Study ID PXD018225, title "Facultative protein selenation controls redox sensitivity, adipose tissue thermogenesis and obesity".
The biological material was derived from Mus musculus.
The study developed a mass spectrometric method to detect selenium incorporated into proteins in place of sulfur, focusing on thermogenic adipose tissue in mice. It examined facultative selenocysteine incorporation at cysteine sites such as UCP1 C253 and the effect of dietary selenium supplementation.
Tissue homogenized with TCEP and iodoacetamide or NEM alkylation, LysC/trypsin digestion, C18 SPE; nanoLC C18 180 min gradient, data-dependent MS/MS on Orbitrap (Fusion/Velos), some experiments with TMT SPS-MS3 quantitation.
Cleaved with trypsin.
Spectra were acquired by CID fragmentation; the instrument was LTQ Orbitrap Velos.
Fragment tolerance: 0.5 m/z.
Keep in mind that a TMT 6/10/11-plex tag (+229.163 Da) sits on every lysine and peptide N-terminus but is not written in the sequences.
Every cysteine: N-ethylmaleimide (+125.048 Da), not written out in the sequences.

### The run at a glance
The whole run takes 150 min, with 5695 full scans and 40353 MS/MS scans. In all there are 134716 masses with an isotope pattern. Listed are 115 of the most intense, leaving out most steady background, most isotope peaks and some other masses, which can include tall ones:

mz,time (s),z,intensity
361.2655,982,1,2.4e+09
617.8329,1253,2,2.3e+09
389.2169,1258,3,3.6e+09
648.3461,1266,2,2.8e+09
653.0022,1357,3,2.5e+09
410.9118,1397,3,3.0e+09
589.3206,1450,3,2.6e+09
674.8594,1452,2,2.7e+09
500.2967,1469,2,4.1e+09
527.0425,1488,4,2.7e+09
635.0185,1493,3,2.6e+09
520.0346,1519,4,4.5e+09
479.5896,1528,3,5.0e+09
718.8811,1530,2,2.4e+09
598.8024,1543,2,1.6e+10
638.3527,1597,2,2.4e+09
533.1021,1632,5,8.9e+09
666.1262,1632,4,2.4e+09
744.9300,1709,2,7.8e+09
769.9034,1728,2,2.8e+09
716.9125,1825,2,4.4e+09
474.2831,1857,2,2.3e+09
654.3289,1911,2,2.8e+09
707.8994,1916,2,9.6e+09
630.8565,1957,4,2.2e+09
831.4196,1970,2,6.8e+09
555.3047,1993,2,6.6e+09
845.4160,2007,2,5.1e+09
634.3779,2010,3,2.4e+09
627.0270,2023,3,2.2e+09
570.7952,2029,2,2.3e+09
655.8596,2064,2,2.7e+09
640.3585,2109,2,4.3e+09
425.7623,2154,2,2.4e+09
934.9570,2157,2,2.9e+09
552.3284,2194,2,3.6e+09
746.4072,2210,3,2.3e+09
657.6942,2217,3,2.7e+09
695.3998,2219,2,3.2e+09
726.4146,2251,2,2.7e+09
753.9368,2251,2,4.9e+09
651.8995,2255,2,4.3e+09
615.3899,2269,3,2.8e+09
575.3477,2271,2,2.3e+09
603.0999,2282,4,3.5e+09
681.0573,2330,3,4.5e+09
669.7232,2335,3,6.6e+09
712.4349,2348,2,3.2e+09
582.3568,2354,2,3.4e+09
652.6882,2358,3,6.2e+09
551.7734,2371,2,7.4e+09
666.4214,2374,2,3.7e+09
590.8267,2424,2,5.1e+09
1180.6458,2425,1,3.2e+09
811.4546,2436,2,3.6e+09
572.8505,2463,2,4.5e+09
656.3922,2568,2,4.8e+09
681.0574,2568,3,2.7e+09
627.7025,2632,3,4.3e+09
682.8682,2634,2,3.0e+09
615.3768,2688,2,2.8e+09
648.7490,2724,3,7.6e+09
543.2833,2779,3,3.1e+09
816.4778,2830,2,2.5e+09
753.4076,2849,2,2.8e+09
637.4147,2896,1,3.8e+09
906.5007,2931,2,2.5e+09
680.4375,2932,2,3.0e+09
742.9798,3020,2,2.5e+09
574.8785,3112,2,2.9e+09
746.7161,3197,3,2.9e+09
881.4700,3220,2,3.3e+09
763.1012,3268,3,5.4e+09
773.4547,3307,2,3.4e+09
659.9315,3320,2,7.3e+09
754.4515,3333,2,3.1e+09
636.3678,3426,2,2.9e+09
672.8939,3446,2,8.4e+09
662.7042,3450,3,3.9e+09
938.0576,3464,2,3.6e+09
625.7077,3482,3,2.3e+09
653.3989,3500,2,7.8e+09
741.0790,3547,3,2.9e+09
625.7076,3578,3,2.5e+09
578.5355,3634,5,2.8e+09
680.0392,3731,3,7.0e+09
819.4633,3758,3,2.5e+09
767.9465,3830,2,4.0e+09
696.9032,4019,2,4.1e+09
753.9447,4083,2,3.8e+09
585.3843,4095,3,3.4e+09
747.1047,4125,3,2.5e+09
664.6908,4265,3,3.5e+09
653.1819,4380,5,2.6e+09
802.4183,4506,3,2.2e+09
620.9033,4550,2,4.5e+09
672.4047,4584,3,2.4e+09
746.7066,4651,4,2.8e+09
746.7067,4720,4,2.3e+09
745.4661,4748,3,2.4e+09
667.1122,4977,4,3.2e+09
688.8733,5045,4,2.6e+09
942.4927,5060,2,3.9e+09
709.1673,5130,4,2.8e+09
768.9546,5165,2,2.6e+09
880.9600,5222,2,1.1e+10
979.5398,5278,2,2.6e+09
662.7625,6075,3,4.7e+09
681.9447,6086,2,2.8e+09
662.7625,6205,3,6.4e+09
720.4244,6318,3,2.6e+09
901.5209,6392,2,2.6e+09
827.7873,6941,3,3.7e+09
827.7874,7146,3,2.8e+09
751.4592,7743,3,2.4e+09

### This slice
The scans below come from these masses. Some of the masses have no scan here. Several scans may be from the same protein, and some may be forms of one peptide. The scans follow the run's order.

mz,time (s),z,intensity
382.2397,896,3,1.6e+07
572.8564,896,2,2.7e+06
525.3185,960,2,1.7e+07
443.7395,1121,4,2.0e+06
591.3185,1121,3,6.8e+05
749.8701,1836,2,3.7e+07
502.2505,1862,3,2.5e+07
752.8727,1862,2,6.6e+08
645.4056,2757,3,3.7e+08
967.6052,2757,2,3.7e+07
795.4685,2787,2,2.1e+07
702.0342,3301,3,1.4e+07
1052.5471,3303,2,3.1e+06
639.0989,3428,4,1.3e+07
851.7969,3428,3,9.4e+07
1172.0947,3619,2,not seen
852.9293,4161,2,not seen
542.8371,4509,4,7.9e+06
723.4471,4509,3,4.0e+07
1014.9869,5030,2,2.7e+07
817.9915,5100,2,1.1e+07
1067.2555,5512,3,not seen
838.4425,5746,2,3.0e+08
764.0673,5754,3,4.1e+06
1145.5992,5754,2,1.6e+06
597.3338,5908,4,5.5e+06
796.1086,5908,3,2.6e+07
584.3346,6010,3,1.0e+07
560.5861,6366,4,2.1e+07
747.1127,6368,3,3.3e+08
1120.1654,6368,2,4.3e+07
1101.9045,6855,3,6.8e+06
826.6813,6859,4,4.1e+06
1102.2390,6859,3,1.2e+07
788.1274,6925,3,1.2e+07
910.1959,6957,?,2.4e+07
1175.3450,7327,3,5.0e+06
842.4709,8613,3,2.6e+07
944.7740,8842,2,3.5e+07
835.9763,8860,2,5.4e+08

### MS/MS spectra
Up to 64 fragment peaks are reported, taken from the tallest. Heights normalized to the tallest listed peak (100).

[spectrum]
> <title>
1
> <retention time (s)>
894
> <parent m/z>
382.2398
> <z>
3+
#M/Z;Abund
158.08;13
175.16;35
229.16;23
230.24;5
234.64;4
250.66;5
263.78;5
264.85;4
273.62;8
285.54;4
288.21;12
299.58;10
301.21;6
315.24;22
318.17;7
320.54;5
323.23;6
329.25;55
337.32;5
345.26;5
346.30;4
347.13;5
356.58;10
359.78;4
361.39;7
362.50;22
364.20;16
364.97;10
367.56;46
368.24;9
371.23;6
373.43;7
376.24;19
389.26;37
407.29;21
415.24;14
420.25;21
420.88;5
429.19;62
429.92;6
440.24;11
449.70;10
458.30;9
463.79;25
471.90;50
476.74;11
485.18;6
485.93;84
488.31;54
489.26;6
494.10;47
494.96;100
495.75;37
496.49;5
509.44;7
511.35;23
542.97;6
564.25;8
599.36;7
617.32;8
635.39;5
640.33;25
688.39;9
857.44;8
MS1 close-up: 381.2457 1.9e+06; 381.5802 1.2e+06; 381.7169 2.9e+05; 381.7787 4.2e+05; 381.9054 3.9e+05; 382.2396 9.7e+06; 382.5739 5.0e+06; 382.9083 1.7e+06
Call: ARAEVTLR - very high
Source protein: Eukaryotic translation initiation factor 5B (Eif5b, Q05D44)
Fragment annotation: y1-NH3 at 158.08; y1 at 175.16; b2++ at 229.16; y2 at 288.21; b1 at 301.21; b4++ at 329.25; y3-H2O at 371.23; p-H2O+++ at 376.24; y3 at 389.26; b6-H2O++ at 420.25; b6++ or a2 at 429.19; b2-NH3 at 440.24; b7++ at 485.93; y4 at 488.31; y4 isotope at 489.26; b3-NH3 at 511.35; y5 at 617.32; y6 at 688.39; b6 at 857.44

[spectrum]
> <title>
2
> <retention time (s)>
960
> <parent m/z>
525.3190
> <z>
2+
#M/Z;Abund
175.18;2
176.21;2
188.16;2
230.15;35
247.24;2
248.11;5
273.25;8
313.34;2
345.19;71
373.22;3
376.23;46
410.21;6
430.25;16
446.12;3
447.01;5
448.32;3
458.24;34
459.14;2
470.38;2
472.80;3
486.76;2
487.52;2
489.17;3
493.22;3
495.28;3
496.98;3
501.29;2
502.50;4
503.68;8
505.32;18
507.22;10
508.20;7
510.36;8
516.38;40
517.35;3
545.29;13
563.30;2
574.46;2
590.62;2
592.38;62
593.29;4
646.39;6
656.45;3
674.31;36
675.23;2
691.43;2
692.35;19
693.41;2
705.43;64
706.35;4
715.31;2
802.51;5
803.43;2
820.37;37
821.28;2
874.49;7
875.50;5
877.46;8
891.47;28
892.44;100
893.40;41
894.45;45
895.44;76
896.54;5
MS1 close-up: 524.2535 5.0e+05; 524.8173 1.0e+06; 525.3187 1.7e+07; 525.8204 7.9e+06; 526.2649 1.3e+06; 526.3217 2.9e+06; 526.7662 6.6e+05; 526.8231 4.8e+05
Call: unknown

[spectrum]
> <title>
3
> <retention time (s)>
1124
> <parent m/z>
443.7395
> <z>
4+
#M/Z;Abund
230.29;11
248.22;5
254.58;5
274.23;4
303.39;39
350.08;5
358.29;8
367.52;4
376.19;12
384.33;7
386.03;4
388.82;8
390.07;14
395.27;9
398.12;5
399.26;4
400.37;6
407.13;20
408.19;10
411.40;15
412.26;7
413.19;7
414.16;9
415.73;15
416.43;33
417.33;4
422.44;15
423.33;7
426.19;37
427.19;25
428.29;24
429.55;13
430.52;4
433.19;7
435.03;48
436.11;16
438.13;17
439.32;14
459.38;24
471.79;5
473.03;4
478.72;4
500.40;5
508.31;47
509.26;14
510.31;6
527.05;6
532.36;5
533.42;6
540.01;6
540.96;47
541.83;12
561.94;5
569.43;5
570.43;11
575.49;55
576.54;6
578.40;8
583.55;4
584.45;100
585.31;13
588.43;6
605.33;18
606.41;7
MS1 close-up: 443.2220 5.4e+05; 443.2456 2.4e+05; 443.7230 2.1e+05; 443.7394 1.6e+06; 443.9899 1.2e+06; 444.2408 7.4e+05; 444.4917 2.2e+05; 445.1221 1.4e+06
Call: RLESDSYSPPHVR - very high
Source protein: Ral GTPase-activating protein subunit beta (Ralgapb, F8WHN4)
Fragment annotation: y2 at 274.23; y5++ at 303.39; a1 or b4++ at 358.29; y3 at 411.40; b5++ at 415.73; b6++ at 459.38; y4 at 508.31; y4 isotope at 509.26; b7++ at 540.96; b8-H2O++ at 575.49; b8++ at 584.45; y5 at 605.33; y5 isotope at 606.41

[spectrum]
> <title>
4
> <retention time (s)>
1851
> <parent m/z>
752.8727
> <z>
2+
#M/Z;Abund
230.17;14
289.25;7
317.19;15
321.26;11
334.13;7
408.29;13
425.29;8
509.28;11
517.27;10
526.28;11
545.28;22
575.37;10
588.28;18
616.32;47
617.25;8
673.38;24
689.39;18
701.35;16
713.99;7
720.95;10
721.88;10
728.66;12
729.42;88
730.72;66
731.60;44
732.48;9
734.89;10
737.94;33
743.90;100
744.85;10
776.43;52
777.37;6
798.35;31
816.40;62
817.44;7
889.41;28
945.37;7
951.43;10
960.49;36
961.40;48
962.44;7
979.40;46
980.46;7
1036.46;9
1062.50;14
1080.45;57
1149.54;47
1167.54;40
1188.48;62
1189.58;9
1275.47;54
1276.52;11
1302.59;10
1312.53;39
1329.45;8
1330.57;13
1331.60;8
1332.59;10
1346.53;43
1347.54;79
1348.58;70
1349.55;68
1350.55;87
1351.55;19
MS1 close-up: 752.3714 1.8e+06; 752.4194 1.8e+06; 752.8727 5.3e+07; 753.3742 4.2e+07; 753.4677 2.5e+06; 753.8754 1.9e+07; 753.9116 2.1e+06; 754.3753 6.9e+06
Call: SCAISYTSYR - very high
Source protein: Lanosterol synthase (Lss, Q8BLN5)
Fragment annotation: a1 at 289.25; b1 at 317.19; y3 at 425.29; y4-NH3 at 509.28; a2 at 517.27; y4 at 526.28; b2 at 545.28; a3 at 588.28; b3 at 616.32; b3 isotope at 617.25; y5 at 689.39; a4 at 701.35; b4 at 729.42; p-H2O++ at 743.90; y6 at 776.43; y6 isotope at 777.37; b5-H2O at 798.35; b5 at 816.40; b5 isotope at 817.44; y7 at 889.41; a6 at 951.43; y8 at 960.49; b6-H2O at 961.40; b6 at 979.40; b6 isotope at 980.46; b7-H2O at 1062.50; b7 at 1080.45; b8-H2O at 1149.54; b8 at 1167.54; y9 at 1188.48; y9 isotope at 1189.58; a9 at 1302.59; b9 at 1330.57; b9 isotope at 1331.60

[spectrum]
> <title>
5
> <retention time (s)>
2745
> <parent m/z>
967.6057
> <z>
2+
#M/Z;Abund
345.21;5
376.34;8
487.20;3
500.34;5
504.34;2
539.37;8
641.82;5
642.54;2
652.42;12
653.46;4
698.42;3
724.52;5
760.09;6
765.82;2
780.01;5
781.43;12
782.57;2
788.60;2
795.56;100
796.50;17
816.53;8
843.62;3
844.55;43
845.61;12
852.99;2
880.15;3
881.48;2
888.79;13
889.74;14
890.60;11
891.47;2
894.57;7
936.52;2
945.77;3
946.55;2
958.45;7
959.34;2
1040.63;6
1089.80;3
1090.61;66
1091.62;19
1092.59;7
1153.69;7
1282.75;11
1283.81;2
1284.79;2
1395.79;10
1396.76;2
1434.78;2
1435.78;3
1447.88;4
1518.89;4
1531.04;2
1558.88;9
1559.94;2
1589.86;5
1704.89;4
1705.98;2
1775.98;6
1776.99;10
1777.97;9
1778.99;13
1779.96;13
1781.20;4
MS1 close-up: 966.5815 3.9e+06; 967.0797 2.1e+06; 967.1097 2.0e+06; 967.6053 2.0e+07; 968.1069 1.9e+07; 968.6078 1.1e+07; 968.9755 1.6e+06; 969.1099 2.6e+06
Call: DAAKPVIELYK - very high
Source protein: Adenylate kinase 4, mitochondrial (Ak4, Q9WUR9)
Fragment annotation: b1 at 345.21; y1 at 376.34; b3 at 487.20; y2 at 539.37; y3 at 652.42; y3 isotope at 653.46; b9++ at 698.42; y8++ at 724.52; y9++ at 760.09; b10++ at 780.01; y4 at 781.43; y4 isotope at 782.57; y10++ at 795.56; a4 at 816.53; b4 at 844.55; b4 isotope at 845.61; y5 at 894.57; b6 at 1040.63; y7 at 1090.61; y7 isotope at 1091.62; b7 at 1153.69; b8 at 1282.75; b8 isotope at 1283.81; b9 at 1395.79; b9 isotope at 1396.76; y8 at 1447.88; y9 at 1518.89; b10 at 1558.88; b10 isotope at 1559.94; y10 at 1589.86

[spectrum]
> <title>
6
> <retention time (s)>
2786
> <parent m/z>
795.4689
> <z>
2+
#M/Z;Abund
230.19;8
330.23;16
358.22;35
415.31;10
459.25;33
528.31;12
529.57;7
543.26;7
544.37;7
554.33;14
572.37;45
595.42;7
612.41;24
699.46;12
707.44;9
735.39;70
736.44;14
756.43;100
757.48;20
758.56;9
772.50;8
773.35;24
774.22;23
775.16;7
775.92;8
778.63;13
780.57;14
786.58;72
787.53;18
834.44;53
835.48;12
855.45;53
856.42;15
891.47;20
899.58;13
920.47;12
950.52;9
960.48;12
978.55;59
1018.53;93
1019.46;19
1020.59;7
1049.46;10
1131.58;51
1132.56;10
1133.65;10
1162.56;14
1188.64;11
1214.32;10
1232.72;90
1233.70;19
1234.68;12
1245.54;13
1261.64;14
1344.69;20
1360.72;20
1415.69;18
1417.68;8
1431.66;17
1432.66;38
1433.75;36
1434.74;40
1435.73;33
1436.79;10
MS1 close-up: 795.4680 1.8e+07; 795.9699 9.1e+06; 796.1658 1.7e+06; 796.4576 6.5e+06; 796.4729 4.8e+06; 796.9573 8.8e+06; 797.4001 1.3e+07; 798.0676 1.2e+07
Call: QTLYVGSPLGVAR - very high
Source protein: Semaphorin-3G (Sema3g, Q4LFA9)
Fragment annotation: a1 at 330.23; b1 at 358.22; b2 at 459.25; a3 at 544.37; b3-H2O at 554.33; b3 at 572.37; y6-NH3 at 595.42; y6 at 612.41; y7 at 699.46; a4 at 707.44; b4 at 735.39; b4 isotope at 736.44; y8 at 756.43; y8 isotope at 757.48; p-H2O++ at 786.58; b5 at 834.44; b5 isotope at 835.48; y9 at 855.45; y9 isotope at 856.42; b6 at 891.47; a7 at 950.52; b7-H2O at 960.48; b7 at 978.55; y10 at 1018.53; y10 isotope at 1019.46; y11 at 1131.58; y11 isotope at 1132.56; b9 at 1188.64; y12 at 1232.72; y12 isotope at 1233.70; b10 at 1245.54; b11 at 1344.69; b12 at 1415.69

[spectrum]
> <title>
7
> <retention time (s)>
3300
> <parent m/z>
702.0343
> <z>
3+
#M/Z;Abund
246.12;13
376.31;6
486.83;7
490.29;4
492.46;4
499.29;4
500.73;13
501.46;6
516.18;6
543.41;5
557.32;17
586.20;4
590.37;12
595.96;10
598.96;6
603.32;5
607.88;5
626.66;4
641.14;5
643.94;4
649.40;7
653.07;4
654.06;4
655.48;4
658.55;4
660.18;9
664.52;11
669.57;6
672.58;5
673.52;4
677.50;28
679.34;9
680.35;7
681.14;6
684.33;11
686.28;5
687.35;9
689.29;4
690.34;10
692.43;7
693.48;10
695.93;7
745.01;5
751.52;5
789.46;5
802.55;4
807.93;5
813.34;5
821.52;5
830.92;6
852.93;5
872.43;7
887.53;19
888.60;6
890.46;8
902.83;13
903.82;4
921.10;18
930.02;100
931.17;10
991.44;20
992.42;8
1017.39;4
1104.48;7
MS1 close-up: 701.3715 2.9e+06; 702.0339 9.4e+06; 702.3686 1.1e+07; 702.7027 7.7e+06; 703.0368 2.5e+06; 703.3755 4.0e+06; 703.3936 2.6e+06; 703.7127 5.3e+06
Call: RDTFNHLTTWLEDAR - very high
Source protein: Ras-related protein Rab-2A (Rab2a, P53994)
Fragment annotation: y2 at 246.12; y4 at 490.29; b6++ at 500.73; b7++ at 557.32; y5 at 603.32; b8++ at 607.88; b9++ at 658.55; b10++ at 751.52; y6 at 789.46; y13++ at 802.55; b11++ at 807.93; y7 at 890.46; b13-H2O++ at 921.10; b13++ at 930.02; y8 at 991.44; y8 isotope at 992.42; y9 at 1104.48

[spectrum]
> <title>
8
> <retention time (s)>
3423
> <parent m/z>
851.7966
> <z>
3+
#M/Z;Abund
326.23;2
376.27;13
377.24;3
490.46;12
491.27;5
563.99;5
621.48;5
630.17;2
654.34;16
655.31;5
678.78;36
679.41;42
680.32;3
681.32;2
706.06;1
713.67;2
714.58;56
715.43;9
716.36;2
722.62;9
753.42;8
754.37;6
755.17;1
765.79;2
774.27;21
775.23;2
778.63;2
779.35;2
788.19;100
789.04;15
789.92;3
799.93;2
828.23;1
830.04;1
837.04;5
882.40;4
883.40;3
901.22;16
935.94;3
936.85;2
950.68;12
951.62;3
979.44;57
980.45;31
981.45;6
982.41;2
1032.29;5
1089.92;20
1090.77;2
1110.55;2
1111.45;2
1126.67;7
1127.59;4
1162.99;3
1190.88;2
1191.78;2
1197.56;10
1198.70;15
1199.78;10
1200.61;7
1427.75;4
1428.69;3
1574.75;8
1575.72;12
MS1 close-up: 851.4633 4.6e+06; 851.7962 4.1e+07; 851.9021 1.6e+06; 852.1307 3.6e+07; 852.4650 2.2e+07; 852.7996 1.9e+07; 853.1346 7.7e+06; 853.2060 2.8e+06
Call: KQLGCQDAFPEVYDK - very high
Source protein: Delta(24)-sterol reductase (Dhcr24, Q8VCH6)
Fragment annotation: y1 at 376.27; y6++ at 490.46; y7++ at 563.99; b6++ at 621.48; y3 at 654.34; y3 isotope at 655.31; b7++ at 678.78; b8++ at 714.58; y4 at 753.42; b9++ at 788.19; y5 at 882.40; b11++ at 901.22; b12++ at 950.68; y6 at 979.44; y6 isotope at 980.45; b13++ at 1032.29; b14++ at 1089.92; y7 at 1126.67; y7 isotope at 1127.59; y8 at 1197.56; b8 at 1427.75; b8 isotope at 1428.69; b9 at 1574.75

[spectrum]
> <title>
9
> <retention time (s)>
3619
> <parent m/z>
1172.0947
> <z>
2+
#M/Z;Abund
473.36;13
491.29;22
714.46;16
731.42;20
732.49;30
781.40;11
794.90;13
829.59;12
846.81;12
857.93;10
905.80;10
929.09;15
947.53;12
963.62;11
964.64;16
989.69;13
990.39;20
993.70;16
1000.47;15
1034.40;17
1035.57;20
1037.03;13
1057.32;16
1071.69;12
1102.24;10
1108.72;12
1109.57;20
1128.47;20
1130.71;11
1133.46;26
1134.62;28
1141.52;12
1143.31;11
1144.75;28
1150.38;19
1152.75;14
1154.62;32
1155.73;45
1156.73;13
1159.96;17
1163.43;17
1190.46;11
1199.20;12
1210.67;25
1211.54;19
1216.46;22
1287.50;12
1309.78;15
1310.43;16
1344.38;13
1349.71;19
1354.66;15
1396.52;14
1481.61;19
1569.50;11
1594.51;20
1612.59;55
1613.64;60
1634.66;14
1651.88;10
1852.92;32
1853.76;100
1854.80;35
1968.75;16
Call: NFPSSCGYVSTDQLNK - very high
Source protein: Growth hormone receptor (Ghr, P16882)
Fragment annotation: b2-H2O or y2-NH3 at 473.36; b2 at 491.29; y4-NH3 at 714.46; y4 at 731.42; y6 at 947.53; b6 at 990.39; y15++ at 1000.47; y7 at 1034.40; y8 at 1133.46; b8 at 1210.67; b8 isotope at 1211.54; b10 at 1396.52; b12 at 1612.59; b12 isotope at 1613.64; y14 at 1852.92; b14 at 1853.76; b14 isotope at 1854.80

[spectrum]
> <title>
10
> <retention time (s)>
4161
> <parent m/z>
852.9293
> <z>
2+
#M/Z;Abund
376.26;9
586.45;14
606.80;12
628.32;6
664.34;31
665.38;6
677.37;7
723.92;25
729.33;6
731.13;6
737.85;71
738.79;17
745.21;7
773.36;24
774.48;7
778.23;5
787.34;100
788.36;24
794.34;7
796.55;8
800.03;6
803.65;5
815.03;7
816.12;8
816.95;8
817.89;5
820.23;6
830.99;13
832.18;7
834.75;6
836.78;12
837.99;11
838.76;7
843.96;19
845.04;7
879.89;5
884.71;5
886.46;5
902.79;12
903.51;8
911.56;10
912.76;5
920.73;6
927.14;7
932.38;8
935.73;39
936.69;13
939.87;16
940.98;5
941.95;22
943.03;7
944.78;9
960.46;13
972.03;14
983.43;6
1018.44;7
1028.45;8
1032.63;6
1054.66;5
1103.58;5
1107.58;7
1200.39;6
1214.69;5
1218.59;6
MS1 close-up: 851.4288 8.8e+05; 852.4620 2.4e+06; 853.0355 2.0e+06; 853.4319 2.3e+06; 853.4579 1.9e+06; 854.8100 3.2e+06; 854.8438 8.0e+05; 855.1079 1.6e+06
Call: AAAFSPADHDDFVI - very high
Source protein: SH3 domain-binding protein 4 (Sh3bp4, Q921I6)
Fragment annotation: b10++ at 606.80; b11++ at 664.34; b5 at 677.37; b12++ at 737.85; y6 at 745.21; b13++ at 787.34; p-H2O++ at 843.96; b8 at 960.46; y9 at 1028.45

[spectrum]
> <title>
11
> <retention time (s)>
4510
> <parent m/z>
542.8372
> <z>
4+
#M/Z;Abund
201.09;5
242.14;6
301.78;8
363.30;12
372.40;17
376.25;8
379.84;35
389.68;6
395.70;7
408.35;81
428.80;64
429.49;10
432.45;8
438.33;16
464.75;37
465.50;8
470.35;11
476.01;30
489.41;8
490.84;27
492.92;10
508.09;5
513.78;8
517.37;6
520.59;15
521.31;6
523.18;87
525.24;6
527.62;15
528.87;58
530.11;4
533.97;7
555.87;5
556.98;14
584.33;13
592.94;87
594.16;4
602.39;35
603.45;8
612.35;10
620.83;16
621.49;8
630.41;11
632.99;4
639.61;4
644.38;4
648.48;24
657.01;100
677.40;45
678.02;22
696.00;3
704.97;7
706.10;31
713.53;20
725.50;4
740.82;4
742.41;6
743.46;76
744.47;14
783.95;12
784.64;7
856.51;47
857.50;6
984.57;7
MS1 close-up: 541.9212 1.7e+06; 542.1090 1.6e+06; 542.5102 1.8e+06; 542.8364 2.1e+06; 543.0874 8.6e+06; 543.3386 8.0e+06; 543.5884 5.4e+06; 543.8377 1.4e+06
Call: ISLSILQQQLGRPEK - very high
Source protein: General transcription factor IIIC, polypeptide 3 (Gtf3c3, Q3TMP1)
Fragment annotation: y3++ at 301.78; b5++ at 372.40; y1 at 376.25; y4++ at 379.84; y5++ at 408.35; y9+++ at 438.33; y6++ at 464.75; y10+++ at 476.01; b7++ at 492.92; b3-H2O at 525.24; y7++ at 528.87; b8++ at 556.98; y8++ at 592.94; y3 at 602.39; y3 isotope at 603.45; b4-H2O or b9-H2O++ at 612.35; b9++ at 620.83; b4 at 630.41; y9++ at 657.01; b10++ at 677.40; b11++ at 706.10; y10++ at 713.53; b5-H2O at 725.50; b5 at 743.46; b5 isotope at 744.47; b12++ at 783.95; b6 at 856.51; b6 isotope at 857.50; b7 at 984.57

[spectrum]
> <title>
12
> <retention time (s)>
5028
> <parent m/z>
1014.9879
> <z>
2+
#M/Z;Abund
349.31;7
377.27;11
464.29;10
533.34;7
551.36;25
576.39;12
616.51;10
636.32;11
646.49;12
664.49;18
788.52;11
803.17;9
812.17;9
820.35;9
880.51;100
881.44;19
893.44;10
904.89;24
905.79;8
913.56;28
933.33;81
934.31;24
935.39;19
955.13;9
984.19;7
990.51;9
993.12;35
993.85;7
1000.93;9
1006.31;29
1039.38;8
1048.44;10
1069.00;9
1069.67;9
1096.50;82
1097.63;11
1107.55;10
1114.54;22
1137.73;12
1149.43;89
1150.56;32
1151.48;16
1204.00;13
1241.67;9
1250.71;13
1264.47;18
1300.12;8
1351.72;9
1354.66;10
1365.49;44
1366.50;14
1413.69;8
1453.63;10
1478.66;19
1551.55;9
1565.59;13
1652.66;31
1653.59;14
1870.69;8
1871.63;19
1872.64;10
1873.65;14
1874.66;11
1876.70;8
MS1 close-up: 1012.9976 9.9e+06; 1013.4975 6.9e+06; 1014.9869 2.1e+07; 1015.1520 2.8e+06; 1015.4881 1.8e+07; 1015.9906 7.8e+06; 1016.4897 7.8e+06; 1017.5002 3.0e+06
Call: FSSITDTDICNAMTR - very high
Source protein: DNA topoisomerase 3-beta-1 (Top3b, Q9Z321)
Fragment annotation: a1 at 349.31; b1 at 377.27; b2 at 464.29; b3-H2O at 533.34; b3 at 551.36; a4 at 636.32; y6-NH3 at 803.17; y6 at 820.35; b6 at 880.51; b6 isotope at 881.44; y7 at 933.33; y7 isotope at 934.31; y8 at 1048.44; b8 at 1096.50; b8 isotope at 1097.63; y9 at 1149.43; y9 isotope at 1150.56; y10 at 1264.47; y11 at 1365.49; y11 isotope at 1366.50; y12 at 1478.66; b11 at 1551.55; y13 at 1565.59; y14 at 1652.66; y14 isotope at 1653.59

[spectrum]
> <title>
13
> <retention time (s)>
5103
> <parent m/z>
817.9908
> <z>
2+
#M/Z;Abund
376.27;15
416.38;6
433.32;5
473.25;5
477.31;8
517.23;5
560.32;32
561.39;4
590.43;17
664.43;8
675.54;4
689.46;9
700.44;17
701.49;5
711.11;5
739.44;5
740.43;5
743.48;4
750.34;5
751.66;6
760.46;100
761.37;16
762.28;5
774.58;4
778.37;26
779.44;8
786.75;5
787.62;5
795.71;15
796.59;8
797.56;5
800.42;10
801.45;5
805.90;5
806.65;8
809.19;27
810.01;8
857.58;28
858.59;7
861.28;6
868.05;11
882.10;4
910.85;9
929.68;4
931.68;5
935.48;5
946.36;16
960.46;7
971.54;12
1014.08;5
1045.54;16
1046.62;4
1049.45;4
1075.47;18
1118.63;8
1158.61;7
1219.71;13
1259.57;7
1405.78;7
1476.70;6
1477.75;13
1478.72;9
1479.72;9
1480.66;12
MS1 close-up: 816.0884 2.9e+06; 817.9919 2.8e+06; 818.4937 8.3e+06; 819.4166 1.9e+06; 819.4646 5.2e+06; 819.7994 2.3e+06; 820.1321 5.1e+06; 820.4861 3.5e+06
Call: WTFNPAVLTK - very high
Source protein: E3 ubiquitin-protein ligase MIB1 (Mib1, Q80SY4)
Fragment annotation: y1 at 376.27; b1 at 416.38; y2 at 477.31; b2 at 517.23; y8++ at 560.32; y3 at 590.43; b3 at 664.43; y4 at 689.46; y5-NH3 at 743.48; a4 at 750.34; y5 at 760.46; b4 at 778.37; b4 isotope at 779.44; p-H2O++ at 809.19; y6 at 857.58; y6 isotope at 858.59; b6 at 946.36; y7 at 971.54; b7 at 1045.54; b7 isotope at 1046.62; y8 at 1118.63; b8 at 1158.61; y9 at 1219.71; b9 at 1259.57

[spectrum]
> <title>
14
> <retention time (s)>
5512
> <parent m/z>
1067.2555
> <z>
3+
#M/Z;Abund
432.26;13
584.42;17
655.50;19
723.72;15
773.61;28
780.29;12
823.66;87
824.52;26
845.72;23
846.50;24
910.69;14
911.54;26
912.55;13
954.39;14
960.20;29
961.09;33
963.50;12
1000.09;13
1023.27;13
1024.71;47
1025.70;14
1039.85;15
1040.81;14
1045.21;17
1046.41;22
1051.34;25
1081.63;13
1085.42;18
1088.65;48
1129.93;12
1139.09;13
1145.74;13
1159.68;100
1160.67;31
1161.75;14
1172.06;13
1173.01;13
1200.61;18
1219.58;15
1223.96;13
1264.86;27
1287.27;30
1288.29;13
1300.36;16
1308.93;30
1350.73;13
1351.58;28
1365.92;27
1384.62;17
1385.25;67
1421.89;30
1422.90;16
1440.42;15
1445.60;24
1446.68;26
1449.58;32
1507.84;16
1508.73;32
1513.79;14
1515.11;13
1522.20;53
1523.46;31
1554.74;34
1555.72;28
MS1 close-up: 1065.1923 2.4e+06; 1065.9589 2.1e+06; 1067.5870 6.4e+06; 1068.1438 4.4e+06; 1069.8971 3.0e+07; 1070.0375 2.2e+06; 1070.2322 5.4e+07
Call: QLLAQQLGAESADSIGAVLNSKDEQR - very high
Source protein: N(6)-adenosine-methyltransferase non-catalytic subunit METTL14 (Mettl14, Q3UIK4)
Fragment annotation: y3 at 432.26; b3 at 584.42; b4 at 655.50; y13++ at 823.66; y24+++ at 910.69; b6 at 911.54; b6 isotope at 912.55; y16++ at 960.20; y17++ or b7 at 1024.71; b8 at 1081.63; y19++ at 1088.65; y23++ at 1308.93; b11-H2O at 1350.73; b23++ at 1385.25; y25++ or b12-H2O at 1421.89; b24-H2O++ at 1440.42; y11 at 1445.60; y11 isotope at 1446.68; b24++ at 1449.58; b25++ at 1513.79; b13 at 1554.74; b13 isotope at 1555.72

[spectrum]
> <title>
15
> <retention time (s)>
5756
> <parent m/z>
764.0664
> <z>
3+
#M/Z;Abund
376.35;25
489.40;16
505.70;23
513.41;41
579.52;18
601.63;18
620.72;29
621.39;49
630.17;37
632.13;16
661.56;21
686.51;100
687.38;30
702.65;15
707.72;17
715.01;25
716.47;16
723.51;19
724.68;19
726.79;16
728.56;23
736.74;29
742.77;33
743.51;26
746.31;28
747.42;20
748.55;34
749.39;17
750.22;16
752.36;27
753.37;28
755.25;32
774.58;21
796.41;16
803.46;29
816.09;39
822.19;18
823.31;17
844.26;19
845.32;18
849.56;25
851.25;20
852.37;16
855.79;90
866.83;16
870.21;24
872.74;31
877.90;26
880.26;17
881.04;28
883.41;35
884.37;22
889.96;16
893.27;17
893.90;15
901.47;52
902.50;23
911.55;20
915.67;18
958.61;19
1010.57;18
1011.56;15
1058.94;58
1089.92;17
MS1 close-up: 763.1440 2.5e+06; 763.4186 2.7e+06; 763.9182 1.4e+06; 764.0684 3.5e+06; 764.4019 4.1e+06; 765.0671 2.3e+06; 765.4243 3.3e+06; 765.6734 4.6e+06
Call: M(+15.99)VPIPAGVFTMGTDDPQIR - high
Source protein: Formylglycine-generating enzyme (Sumf1, Q8R0F3)
Fragment annotation: y4 at 513.41; b9++ at 579.52; b10++ at 630.17; b4 at 686.51; b4 isotope at 687.38; y6 at 743.51; b13++ at 774.58; y8 at 901.47; y8 isotope at 902.50; b7 at 911.55; b8 at 1010.57; b18++ at 1058.94

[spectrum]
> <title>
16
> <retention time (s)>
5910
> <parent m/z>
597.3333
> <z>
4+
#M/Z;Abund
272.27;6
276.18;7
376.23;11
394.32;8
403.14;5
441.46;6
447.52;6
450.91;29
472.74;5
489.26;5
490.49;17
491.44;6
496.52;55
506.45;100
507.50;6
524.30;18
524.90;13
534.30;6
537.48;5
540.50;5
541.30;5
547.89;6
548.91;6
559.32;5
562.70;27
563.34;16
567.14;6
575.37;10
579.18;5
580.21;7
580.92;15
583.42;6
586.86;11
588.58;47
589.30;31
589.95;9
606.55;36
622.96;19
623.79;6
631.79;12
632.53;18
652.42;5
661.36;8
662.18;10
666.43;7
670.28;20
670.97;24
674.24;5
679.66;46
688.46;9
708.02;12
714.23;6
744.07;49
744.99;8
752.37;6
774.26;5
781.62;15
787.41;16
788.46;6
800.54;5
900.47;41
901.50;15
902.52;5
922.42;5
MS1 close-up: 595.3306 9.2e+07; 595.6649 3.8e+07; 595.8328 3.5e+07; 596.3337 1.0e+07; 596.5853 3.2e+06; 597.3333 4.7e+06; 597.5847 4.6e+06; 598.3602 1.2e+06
Call: SLEDLIFQSLPENASHK - very high
Source protein: Arginyl-tRNA--protein transferase 1 (Ate1, Q9Z2A5)
Fragment annotation: y1 at 376.23; b6++ at 450.91; y11+++ at 496.52; y7++ at 506.45; b3-H2O at 541.30; b3 at 559.32; y8++ at 562.70; b8++ at 588.58; y9++ at 606.55; b9-H2O++ at 622.96; b9++ at 631.79; y10-H2O++ at 661.36; y10++ at 670.28; b4 at 674.24; b10-H2O++ at 679.66; b10++ at 688.46; y11++ at 744.07; b5 at 787.41; b5 isotope at 788.46; y12++ at 800.54; b6 at 900.47; b6 isotope at 901.50

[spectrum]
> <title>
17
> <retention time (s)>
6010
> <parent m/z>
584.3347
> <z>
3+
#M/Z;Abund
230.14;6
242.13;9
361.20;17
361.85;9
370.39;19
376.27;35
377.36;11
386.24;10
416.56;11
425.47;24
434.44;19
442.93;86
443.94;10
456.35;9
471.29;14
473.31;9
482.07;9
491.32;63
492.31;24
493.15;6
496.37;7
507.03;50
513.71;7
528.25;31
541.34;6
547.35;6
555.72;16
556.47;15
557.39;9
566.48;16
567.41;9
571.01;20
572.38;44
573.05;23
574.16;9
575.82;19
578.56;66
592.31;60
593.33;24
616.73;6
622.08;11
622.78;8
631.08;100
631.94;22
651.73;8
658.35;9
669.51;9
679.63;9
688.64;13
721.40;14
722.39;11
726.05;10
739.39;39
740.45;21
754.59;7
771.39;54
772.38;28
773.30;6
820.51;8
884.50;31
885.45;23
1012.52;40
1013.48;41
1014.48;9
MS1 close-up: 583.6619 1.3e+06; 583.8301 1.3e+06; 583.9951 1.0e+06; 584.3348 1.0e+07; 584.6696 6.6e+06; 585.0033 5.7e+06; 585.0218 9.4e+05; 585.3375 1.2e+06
Call: SCLLLQFTDK - very high
Source protein: Ras-related protein Rab-2A (Rab2a, P53994) (or a close relative)
Fragment annotation: y4++ at 370.39; y1 at 376.27; y1 isotope at 377.36; y5++ at 434.44; b5++ at 442.93; y2-H2O at 473.31; y2 at 491.32; y2 isotope at 492.31; b6++ at 507.03; y7++ at 547.35; p-H2O+++ at 578.56; y3 at 592.31; y3 isotope at 593.33; b8++ at 631.08; b3 at 658.35; b9++ at 688.64; y4-H2O at 721.40; y4 at 739.39; y4 isotope at 740.45; b4 at 771.39; b4 isotope at 772.38; b5 at 884.50; b6 at 1012.52

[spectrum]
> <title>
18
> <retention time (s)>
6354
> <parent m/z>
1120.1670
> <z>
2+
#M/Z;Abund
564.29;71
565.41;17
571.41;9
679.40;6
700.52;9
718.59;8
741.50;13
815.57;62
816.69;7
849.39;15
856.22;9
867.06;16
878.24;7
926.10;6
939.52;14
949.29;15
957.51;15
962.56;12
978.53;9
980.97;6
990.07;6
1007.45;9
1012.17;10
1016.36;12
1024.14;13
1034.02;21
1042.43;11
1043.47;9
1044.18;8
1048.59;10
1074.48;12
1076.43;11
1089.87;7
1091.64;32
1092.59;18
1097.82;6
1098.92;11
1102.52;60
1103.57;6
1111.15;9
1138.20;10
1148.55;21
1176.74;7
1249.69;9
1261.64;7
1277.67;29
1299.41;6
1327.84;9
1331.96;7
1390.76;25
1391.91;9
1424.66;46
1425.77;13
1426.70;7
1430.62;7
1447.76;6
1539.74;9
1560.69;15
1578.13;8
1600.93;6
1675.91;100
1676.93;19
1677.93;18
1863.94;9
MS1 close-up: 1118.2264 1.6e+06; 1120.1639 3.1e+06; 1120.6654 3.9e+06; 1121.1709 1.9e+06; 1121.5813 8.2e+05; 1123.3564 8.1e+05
Call: IKDYLWLGLDGMK - very high
Source protein: Lanosterol synthase (Lss, Q8BLN5)
Fragment annotation: y3 at 564.29; y3 isotope at 565.41; y4 at 679.40; b2 at 700.52; b3 at 815.57; b3 isotope at 816.69; y6 at 849.39; b11++ at 867.06; y12++ at 949.29; y7 at 962.56; b4 at 978.53; b5-NH3 at 1074.48; b5 at 1091.64; b5 isotope at 1092.59; p-H2O++ at 1111.15; y8 at 1148.55; a6 at 1249.69; y9 at 1261.64; b6 at 1277.67; b7 at 1390.76; b7 isotope at 1391.91; y10 at 1424.66; y10 isotope at 1425.77; b8-NH3 at 1430.62; b8 at 1447.76; y11 at 1539.74; b10 at 1675.91; b10 isotope at 1676.93; b12 at 1863.94

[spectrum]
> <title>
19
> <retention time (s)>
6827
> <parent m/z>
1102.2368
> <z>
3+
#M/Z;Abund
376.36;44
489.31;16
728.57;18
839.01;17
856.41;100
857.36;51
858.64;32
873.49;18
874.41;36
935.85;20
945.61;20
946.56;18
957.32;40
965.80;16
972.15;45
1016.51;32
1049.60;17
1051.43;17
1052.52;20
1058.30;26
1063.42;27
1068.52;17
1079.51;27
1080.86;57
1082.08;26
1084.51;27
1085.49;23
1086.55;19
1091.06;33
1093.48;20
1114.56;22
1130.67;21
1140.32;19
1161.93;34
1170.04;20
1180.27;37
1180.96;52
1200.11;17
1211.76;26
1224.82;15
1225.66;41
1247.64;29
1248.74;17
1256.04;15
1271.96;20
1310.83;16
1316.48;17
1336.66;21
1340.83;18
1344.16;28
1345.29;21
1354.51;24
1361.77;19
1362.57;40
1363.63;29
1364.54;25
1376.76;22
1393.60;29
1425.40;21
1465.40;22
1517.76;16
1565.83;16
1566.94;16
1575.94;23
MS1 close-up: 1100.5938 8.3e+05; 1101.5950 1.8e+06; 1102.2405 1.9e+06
Call: ALEALEPMYDPDTLAQ(+0.98)DANAAQQELK - low; alternatively ALEALEPMYDPDTLAQDANAAQQELK picked at isotope +1 - very low
Deamidation and a 13C precursor both add about 1 Da.
Source protein: General transcription factor IIIC, polypeptide 3 (Gtf3c3, Q3TMP1), if the peptide is right
Fragment annotation, taking the likeliest candidate: y1 at 376.36; y2 at 489.31; b6 at 856.41; b6 isotope at 857.36; y5 at 874.41; y6 at 945.61; y16++ at 972.15; y7 at 1016.51; b17++ at 1052.52; b8 at 1084.51; b8 isotope at 1085.49; y8 at 1130.67; b20++ at 1180.96; b9 at 1247.64; b9 isotope at 1248.74; y10 at 1316.48; b23++ at 1344.16; b10 at 1362.57; b10 isotope at 1363.63; b25++ at 1465.40

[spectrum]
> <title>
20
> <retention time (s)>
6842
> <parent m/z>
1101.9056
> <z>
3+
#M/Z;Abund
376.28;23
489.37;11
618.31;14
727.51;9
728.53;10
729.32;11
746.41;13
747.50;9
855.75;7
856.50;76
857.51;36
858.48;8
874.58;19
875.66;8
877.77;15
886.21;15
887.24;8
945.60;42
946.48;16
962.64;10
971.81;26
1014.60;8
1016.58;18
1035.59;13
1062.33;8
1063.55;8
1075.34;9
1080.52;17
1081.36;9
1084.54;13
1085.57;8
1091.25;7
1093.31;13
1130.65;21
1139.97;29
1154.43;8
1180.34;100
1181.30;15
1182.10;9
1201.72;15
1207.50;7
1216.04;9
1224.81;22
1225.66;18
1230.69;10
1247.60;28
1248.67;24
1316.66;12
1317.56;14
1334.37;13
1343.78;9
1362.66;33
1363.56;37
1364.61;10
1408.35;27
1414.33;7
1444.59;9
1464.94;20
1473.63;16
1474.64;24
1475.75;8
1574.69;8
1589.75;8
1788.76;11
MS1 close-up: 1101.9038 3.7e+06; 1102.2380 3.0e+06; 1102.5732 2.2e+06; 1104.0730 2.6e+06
Call: ALEALEPMYDPDTLAQDANAAQQELK - very high
Source protein: General transcription factor IIIC, polypeptide 3 (Gtf3c3, Q3TMP1)
Fragment annotation: y1 at 376.28; y2 at 489.37; y3 at 618.31; b5 at 727.51; y4-H2O at 728.53; y4 at 746.41; b6 at 856.50; b6 isotope at 857.51; y5 at 874.58; y5 isotope at 875.66; y6 at 945.60; y6 isotope at 946.48; y16-H2O++ at 962.64; y16++ at 971.81; y7 at 1016.58; b8 at 1084.54; b8 isotope at 1085.57; y8 at 1130.65; b20++ at 1180.34; y9 at 1201.72; y20++ at 1224.81; b9 at 1247.60; b9 isotope at 1248.67; y10 at 1316.66; b23++ at 1343.78; b10 at 1362.66; b24++ at 1408.35; b25++ at 1464.94; b12 at 1574.69; b14 at 1788.76

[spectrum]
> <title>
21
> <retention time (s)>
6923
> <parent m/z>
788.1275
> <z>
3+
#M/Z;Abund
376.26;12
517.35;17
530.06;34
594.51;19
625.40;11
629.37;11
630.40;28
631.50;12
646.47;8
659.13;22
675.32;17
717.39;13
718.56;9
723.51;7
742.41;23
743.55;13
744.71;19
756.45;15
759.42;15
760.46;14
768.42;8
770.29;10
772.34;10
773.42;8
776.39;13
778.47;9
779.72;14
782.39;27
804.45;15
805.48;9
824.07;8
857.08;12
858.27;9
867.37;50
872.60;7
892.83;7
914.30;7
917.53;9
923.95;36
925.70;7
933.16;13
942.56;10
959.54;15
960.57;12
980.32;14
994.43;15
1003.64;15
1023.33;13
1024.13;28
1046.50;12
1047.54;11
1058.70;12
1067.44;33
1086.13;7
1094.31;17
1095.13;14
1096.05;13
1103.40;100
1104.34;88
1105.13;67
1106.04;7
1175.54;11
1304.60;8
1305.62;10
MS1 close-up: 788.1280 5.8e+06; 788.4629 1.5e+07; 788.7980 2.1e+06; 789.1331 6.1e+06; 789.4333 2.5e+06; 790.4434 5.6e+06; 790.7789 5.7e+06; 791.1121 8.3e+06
Call: no peptide assigned

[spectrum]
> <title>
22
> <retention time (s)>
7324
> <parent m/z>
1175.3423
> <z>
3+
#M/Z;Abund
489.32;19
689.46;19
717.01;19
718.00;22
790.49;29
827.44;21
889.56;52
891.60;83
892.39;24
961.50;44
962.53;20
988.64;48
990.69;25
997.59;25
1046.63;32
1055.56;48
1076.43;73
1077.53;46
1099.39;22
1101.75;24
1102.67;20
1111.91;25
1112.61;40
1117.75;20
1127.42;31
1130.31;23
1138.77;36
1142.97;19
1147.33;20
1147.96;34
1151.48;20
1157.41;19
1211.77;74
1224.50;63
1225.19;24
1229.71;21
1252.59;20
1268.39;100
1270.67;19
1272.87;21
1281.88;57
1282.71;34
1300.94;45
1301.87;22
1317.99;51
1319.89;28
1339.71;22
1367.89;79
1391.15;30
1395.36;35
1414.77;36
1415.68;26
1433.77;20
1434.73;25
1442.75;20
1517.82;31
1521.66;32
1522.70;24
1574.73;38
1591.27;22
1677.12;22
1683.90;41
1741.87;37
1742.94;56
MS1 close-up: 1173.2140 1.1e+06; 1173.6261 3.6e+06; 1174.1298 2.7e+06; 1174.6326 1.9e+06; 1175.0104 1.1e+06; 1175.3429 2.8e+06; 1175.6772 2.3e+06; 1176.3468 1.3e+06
Call: LFLNEDDKPHNPMVN(+0.98)AGAIVVTSLIK - low; alternatively LFLNEDDKPHN(+0.98)PMVNAGAIVVTSLIK - very low; alternatively LFLN(+0.98)EDDKPHNPMVNAGAIVVTSLIK - very low
Localization is not certain.
Source protein: Glutaminase kidney isoform, mitochondrial (Gls, D3Z7P3)
Fragment annotation, taking the likeliest candidate: y2 at 489.32; y4 at 689.46; y5 at 790.49; y6 at 889.56; b11++ at 891.60; b6 at 961.50; b6 isotope at 962.53; y7 at 988.64; y17++ at 997.59; b14++ at 1055.56; b7 at 1076.43; b7 isotope at 1077.53; y8 at 1101.75; y8 isotope at 1102.67; b15++ at 1112.61; b16++ at 1147.96; y19++ at 1224.50; y10 at 1229.71; y11 at 1300.94; y11 isotope at 1301.87; b20++ at 1317.99; y21++ at 1339.71; b21++ at 1367.89; b8 at 1433.77; y24++ at 1517.82; b25++ at 1574.73; y25++ at 1591.27; y15 at 1742.94

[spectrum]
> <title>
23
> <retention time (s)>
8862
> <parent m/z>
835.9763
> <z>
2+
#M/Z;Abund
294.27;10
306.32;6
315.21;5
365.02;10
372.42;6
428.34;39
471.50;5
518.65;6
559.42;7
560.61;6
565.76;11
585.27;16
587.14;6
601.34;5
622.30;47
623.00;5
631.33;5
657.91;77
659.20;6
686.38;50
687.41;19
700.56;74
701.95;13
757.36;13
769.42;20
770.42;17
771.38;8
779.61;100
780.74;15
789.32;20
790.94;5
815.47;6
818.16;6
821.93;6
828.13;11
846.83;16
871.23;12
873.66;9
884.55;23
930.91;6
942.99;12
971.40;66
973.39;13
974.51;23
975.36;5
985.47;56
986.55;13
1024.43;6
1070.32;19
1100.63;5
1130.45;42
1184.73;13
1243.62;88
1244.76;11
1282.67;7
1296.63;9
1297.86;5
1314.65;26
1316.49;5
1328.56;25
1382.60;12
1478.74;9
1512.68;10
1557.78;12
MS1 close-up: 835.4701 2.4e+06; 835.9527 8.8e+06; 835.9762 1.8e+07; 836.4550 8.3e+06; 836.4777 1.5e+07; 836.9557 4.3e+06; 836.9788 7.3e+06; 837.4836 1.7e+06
Call: LCDAVDVLLSLR - very high
Source protein: Lanosterol synthase (Lss, Q8BLN5)
Fragment annotation: a1 at 315.21; y5 at 601.34; b3 at 686.38; b3 isotope at 687.41; y6 at 700.56; b4 at 757.36; y7 at 815.47; b6 at 971.40; y9 at 985.47; y9 isotope at 986.55; b7 at 1070.32; y10 at 1100.63; b9 at 1296.63; y11 at 1328.56; b11-H2O at 1478.74

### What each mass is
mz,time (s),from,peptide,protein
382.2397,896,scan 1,ARAEVTLR,Eif5b
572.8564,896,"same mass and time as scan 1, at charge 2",ARAEVTLR,Eif5b
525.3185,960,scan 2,not assigned,-
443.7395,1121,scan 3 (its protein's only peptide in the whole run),RLESDSYSPPHVR,Ralgapb (rests on one peptide)
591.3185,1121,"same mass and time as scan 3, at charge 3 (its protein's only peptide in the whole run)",RLESDSYSPPHVR,Ralgapb (rests on one peptide)
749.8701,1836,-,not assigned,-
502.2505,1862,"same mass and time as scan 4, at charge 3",SCAISYTSYR,Lss
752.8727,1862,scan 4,SCAISYTSYR,Lss
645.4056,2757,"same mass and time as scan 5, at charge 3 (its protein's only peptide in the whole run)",DAAKPVIELYK,Ak4 (rests on one peptide)
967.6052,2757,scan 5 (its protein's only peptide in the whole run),DAAKPVIELYK,Ak4 (rests on one peptide)
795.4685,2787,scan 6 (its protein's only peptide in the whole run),QTLYVGSPLGVAR,Sema3g (rests on one peptide)
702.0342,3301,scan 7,RDTFNHLTTWLEDAR,Rab2a
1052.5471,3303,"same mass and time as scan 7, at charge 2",RDTFNHLTTWLEDAR,Rab2a
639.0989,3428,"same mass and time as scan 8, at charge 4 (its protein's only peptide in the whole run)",KQLGCQDAFPEVYDK,Dhcr24 (rests on one peptide)
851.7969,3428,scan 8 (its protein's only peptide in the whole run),KQLGCQDAFPEVYDK,Dhcr24 (rests on one peptide)
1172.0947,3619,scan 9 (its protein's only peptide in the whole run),NFPSSCGYVSTDQLNK,Ghr (rests on one peptide)
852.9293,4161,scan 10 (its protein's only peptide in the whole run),AAAFSPADHDDFVI,Sh3bp4 (rests on one peptide)
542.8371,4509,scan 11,ISLSILQQQLGRPEK,Gtf3c3
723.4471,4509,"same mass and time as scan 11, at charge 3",ISLSILQQQLGRPEK,Gtf3c3
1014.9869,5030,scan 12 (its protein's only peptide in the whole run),FSSITDTDICNAMTR,Top3b (rests on one peptide)
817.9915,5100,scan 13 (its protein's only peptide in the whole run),WTFNPAVLTK,Mib1 (rests on one peptide)
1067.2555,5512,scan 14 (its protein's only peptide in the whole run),QLLAQQLGAESADSIGAVLNSKDEQR,Mettl14 (rests on one peptide)
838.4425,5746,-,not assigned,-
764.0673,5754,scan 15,M(+15.99)VPIPAGVFTMGTDDPQIR,Sumf1
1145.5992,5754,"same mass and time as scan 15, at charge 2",M(+15.99)VPIPAGVFTMGTDDPQIR,Sumf1
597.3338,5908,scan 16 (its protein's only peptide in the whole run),SLEDLIFQSLPENASHK,Ate1 (rests on one peptide)
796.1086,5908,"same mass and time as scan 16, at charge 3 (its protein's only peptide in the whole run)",SLEDLIFQSLPENASHK,Ate1 (rests on one peptide)
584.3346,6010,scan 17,SCLLLQFTDK,Rab2a (or a close relative)
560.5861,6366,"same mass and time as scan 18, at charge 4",IKDYLWLGLDGMK,Lss
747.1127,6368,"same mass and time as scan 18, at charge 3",IKDYLWLGLDGMK,Lss
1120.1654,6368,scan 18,IKDYLWLGLDGMK,Lss
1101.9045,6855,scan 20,ALEALEPMYDPDTLAQDANAAQQELK,Gtf3c3
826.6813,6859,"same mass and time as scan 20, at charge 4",ALEALEPMYDPDTLAQDANAAQQELK,Gtf3c3
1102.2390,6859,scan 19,ALEALEPMYDPDTLAQ(+0.98)DANAAQQELK (uncertain),"Gtf3c3, if the peptide is right"
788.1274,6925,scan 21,not assigned,-
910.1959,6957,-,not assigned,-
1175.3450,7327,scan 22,LFLNEDDKPHNPMVN(+0.98)AGAIVVTSLIK (site uncertain),Gls
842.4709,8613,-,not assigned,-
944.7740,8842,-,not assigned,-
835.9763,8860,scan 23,LCDAVDVLLSLR,Lss

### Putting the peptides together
- Scans 4, 18 and 23: 3 peptides of Lanosterol synthase (Lss, Q8BLN5). These scans cover residues 366-378, 484-495 and 700-709 of its 733 residues.
- Scans 7 and 17: 2 peptides of Ras-related protein Rab-2A (Rab2a, P53994). These scans cover residues 20-29 and 91-105 of its 212 residues. 1 of the peptides could also come from a close relative.
- Scans 11 and 20: 2 peptides of General transcription factor IIIC, polypeptide 3 (Gtf3c3, Q3TMP1). These scans cover residues 490-530 of its 882 residues. Scan 19 may belong here too.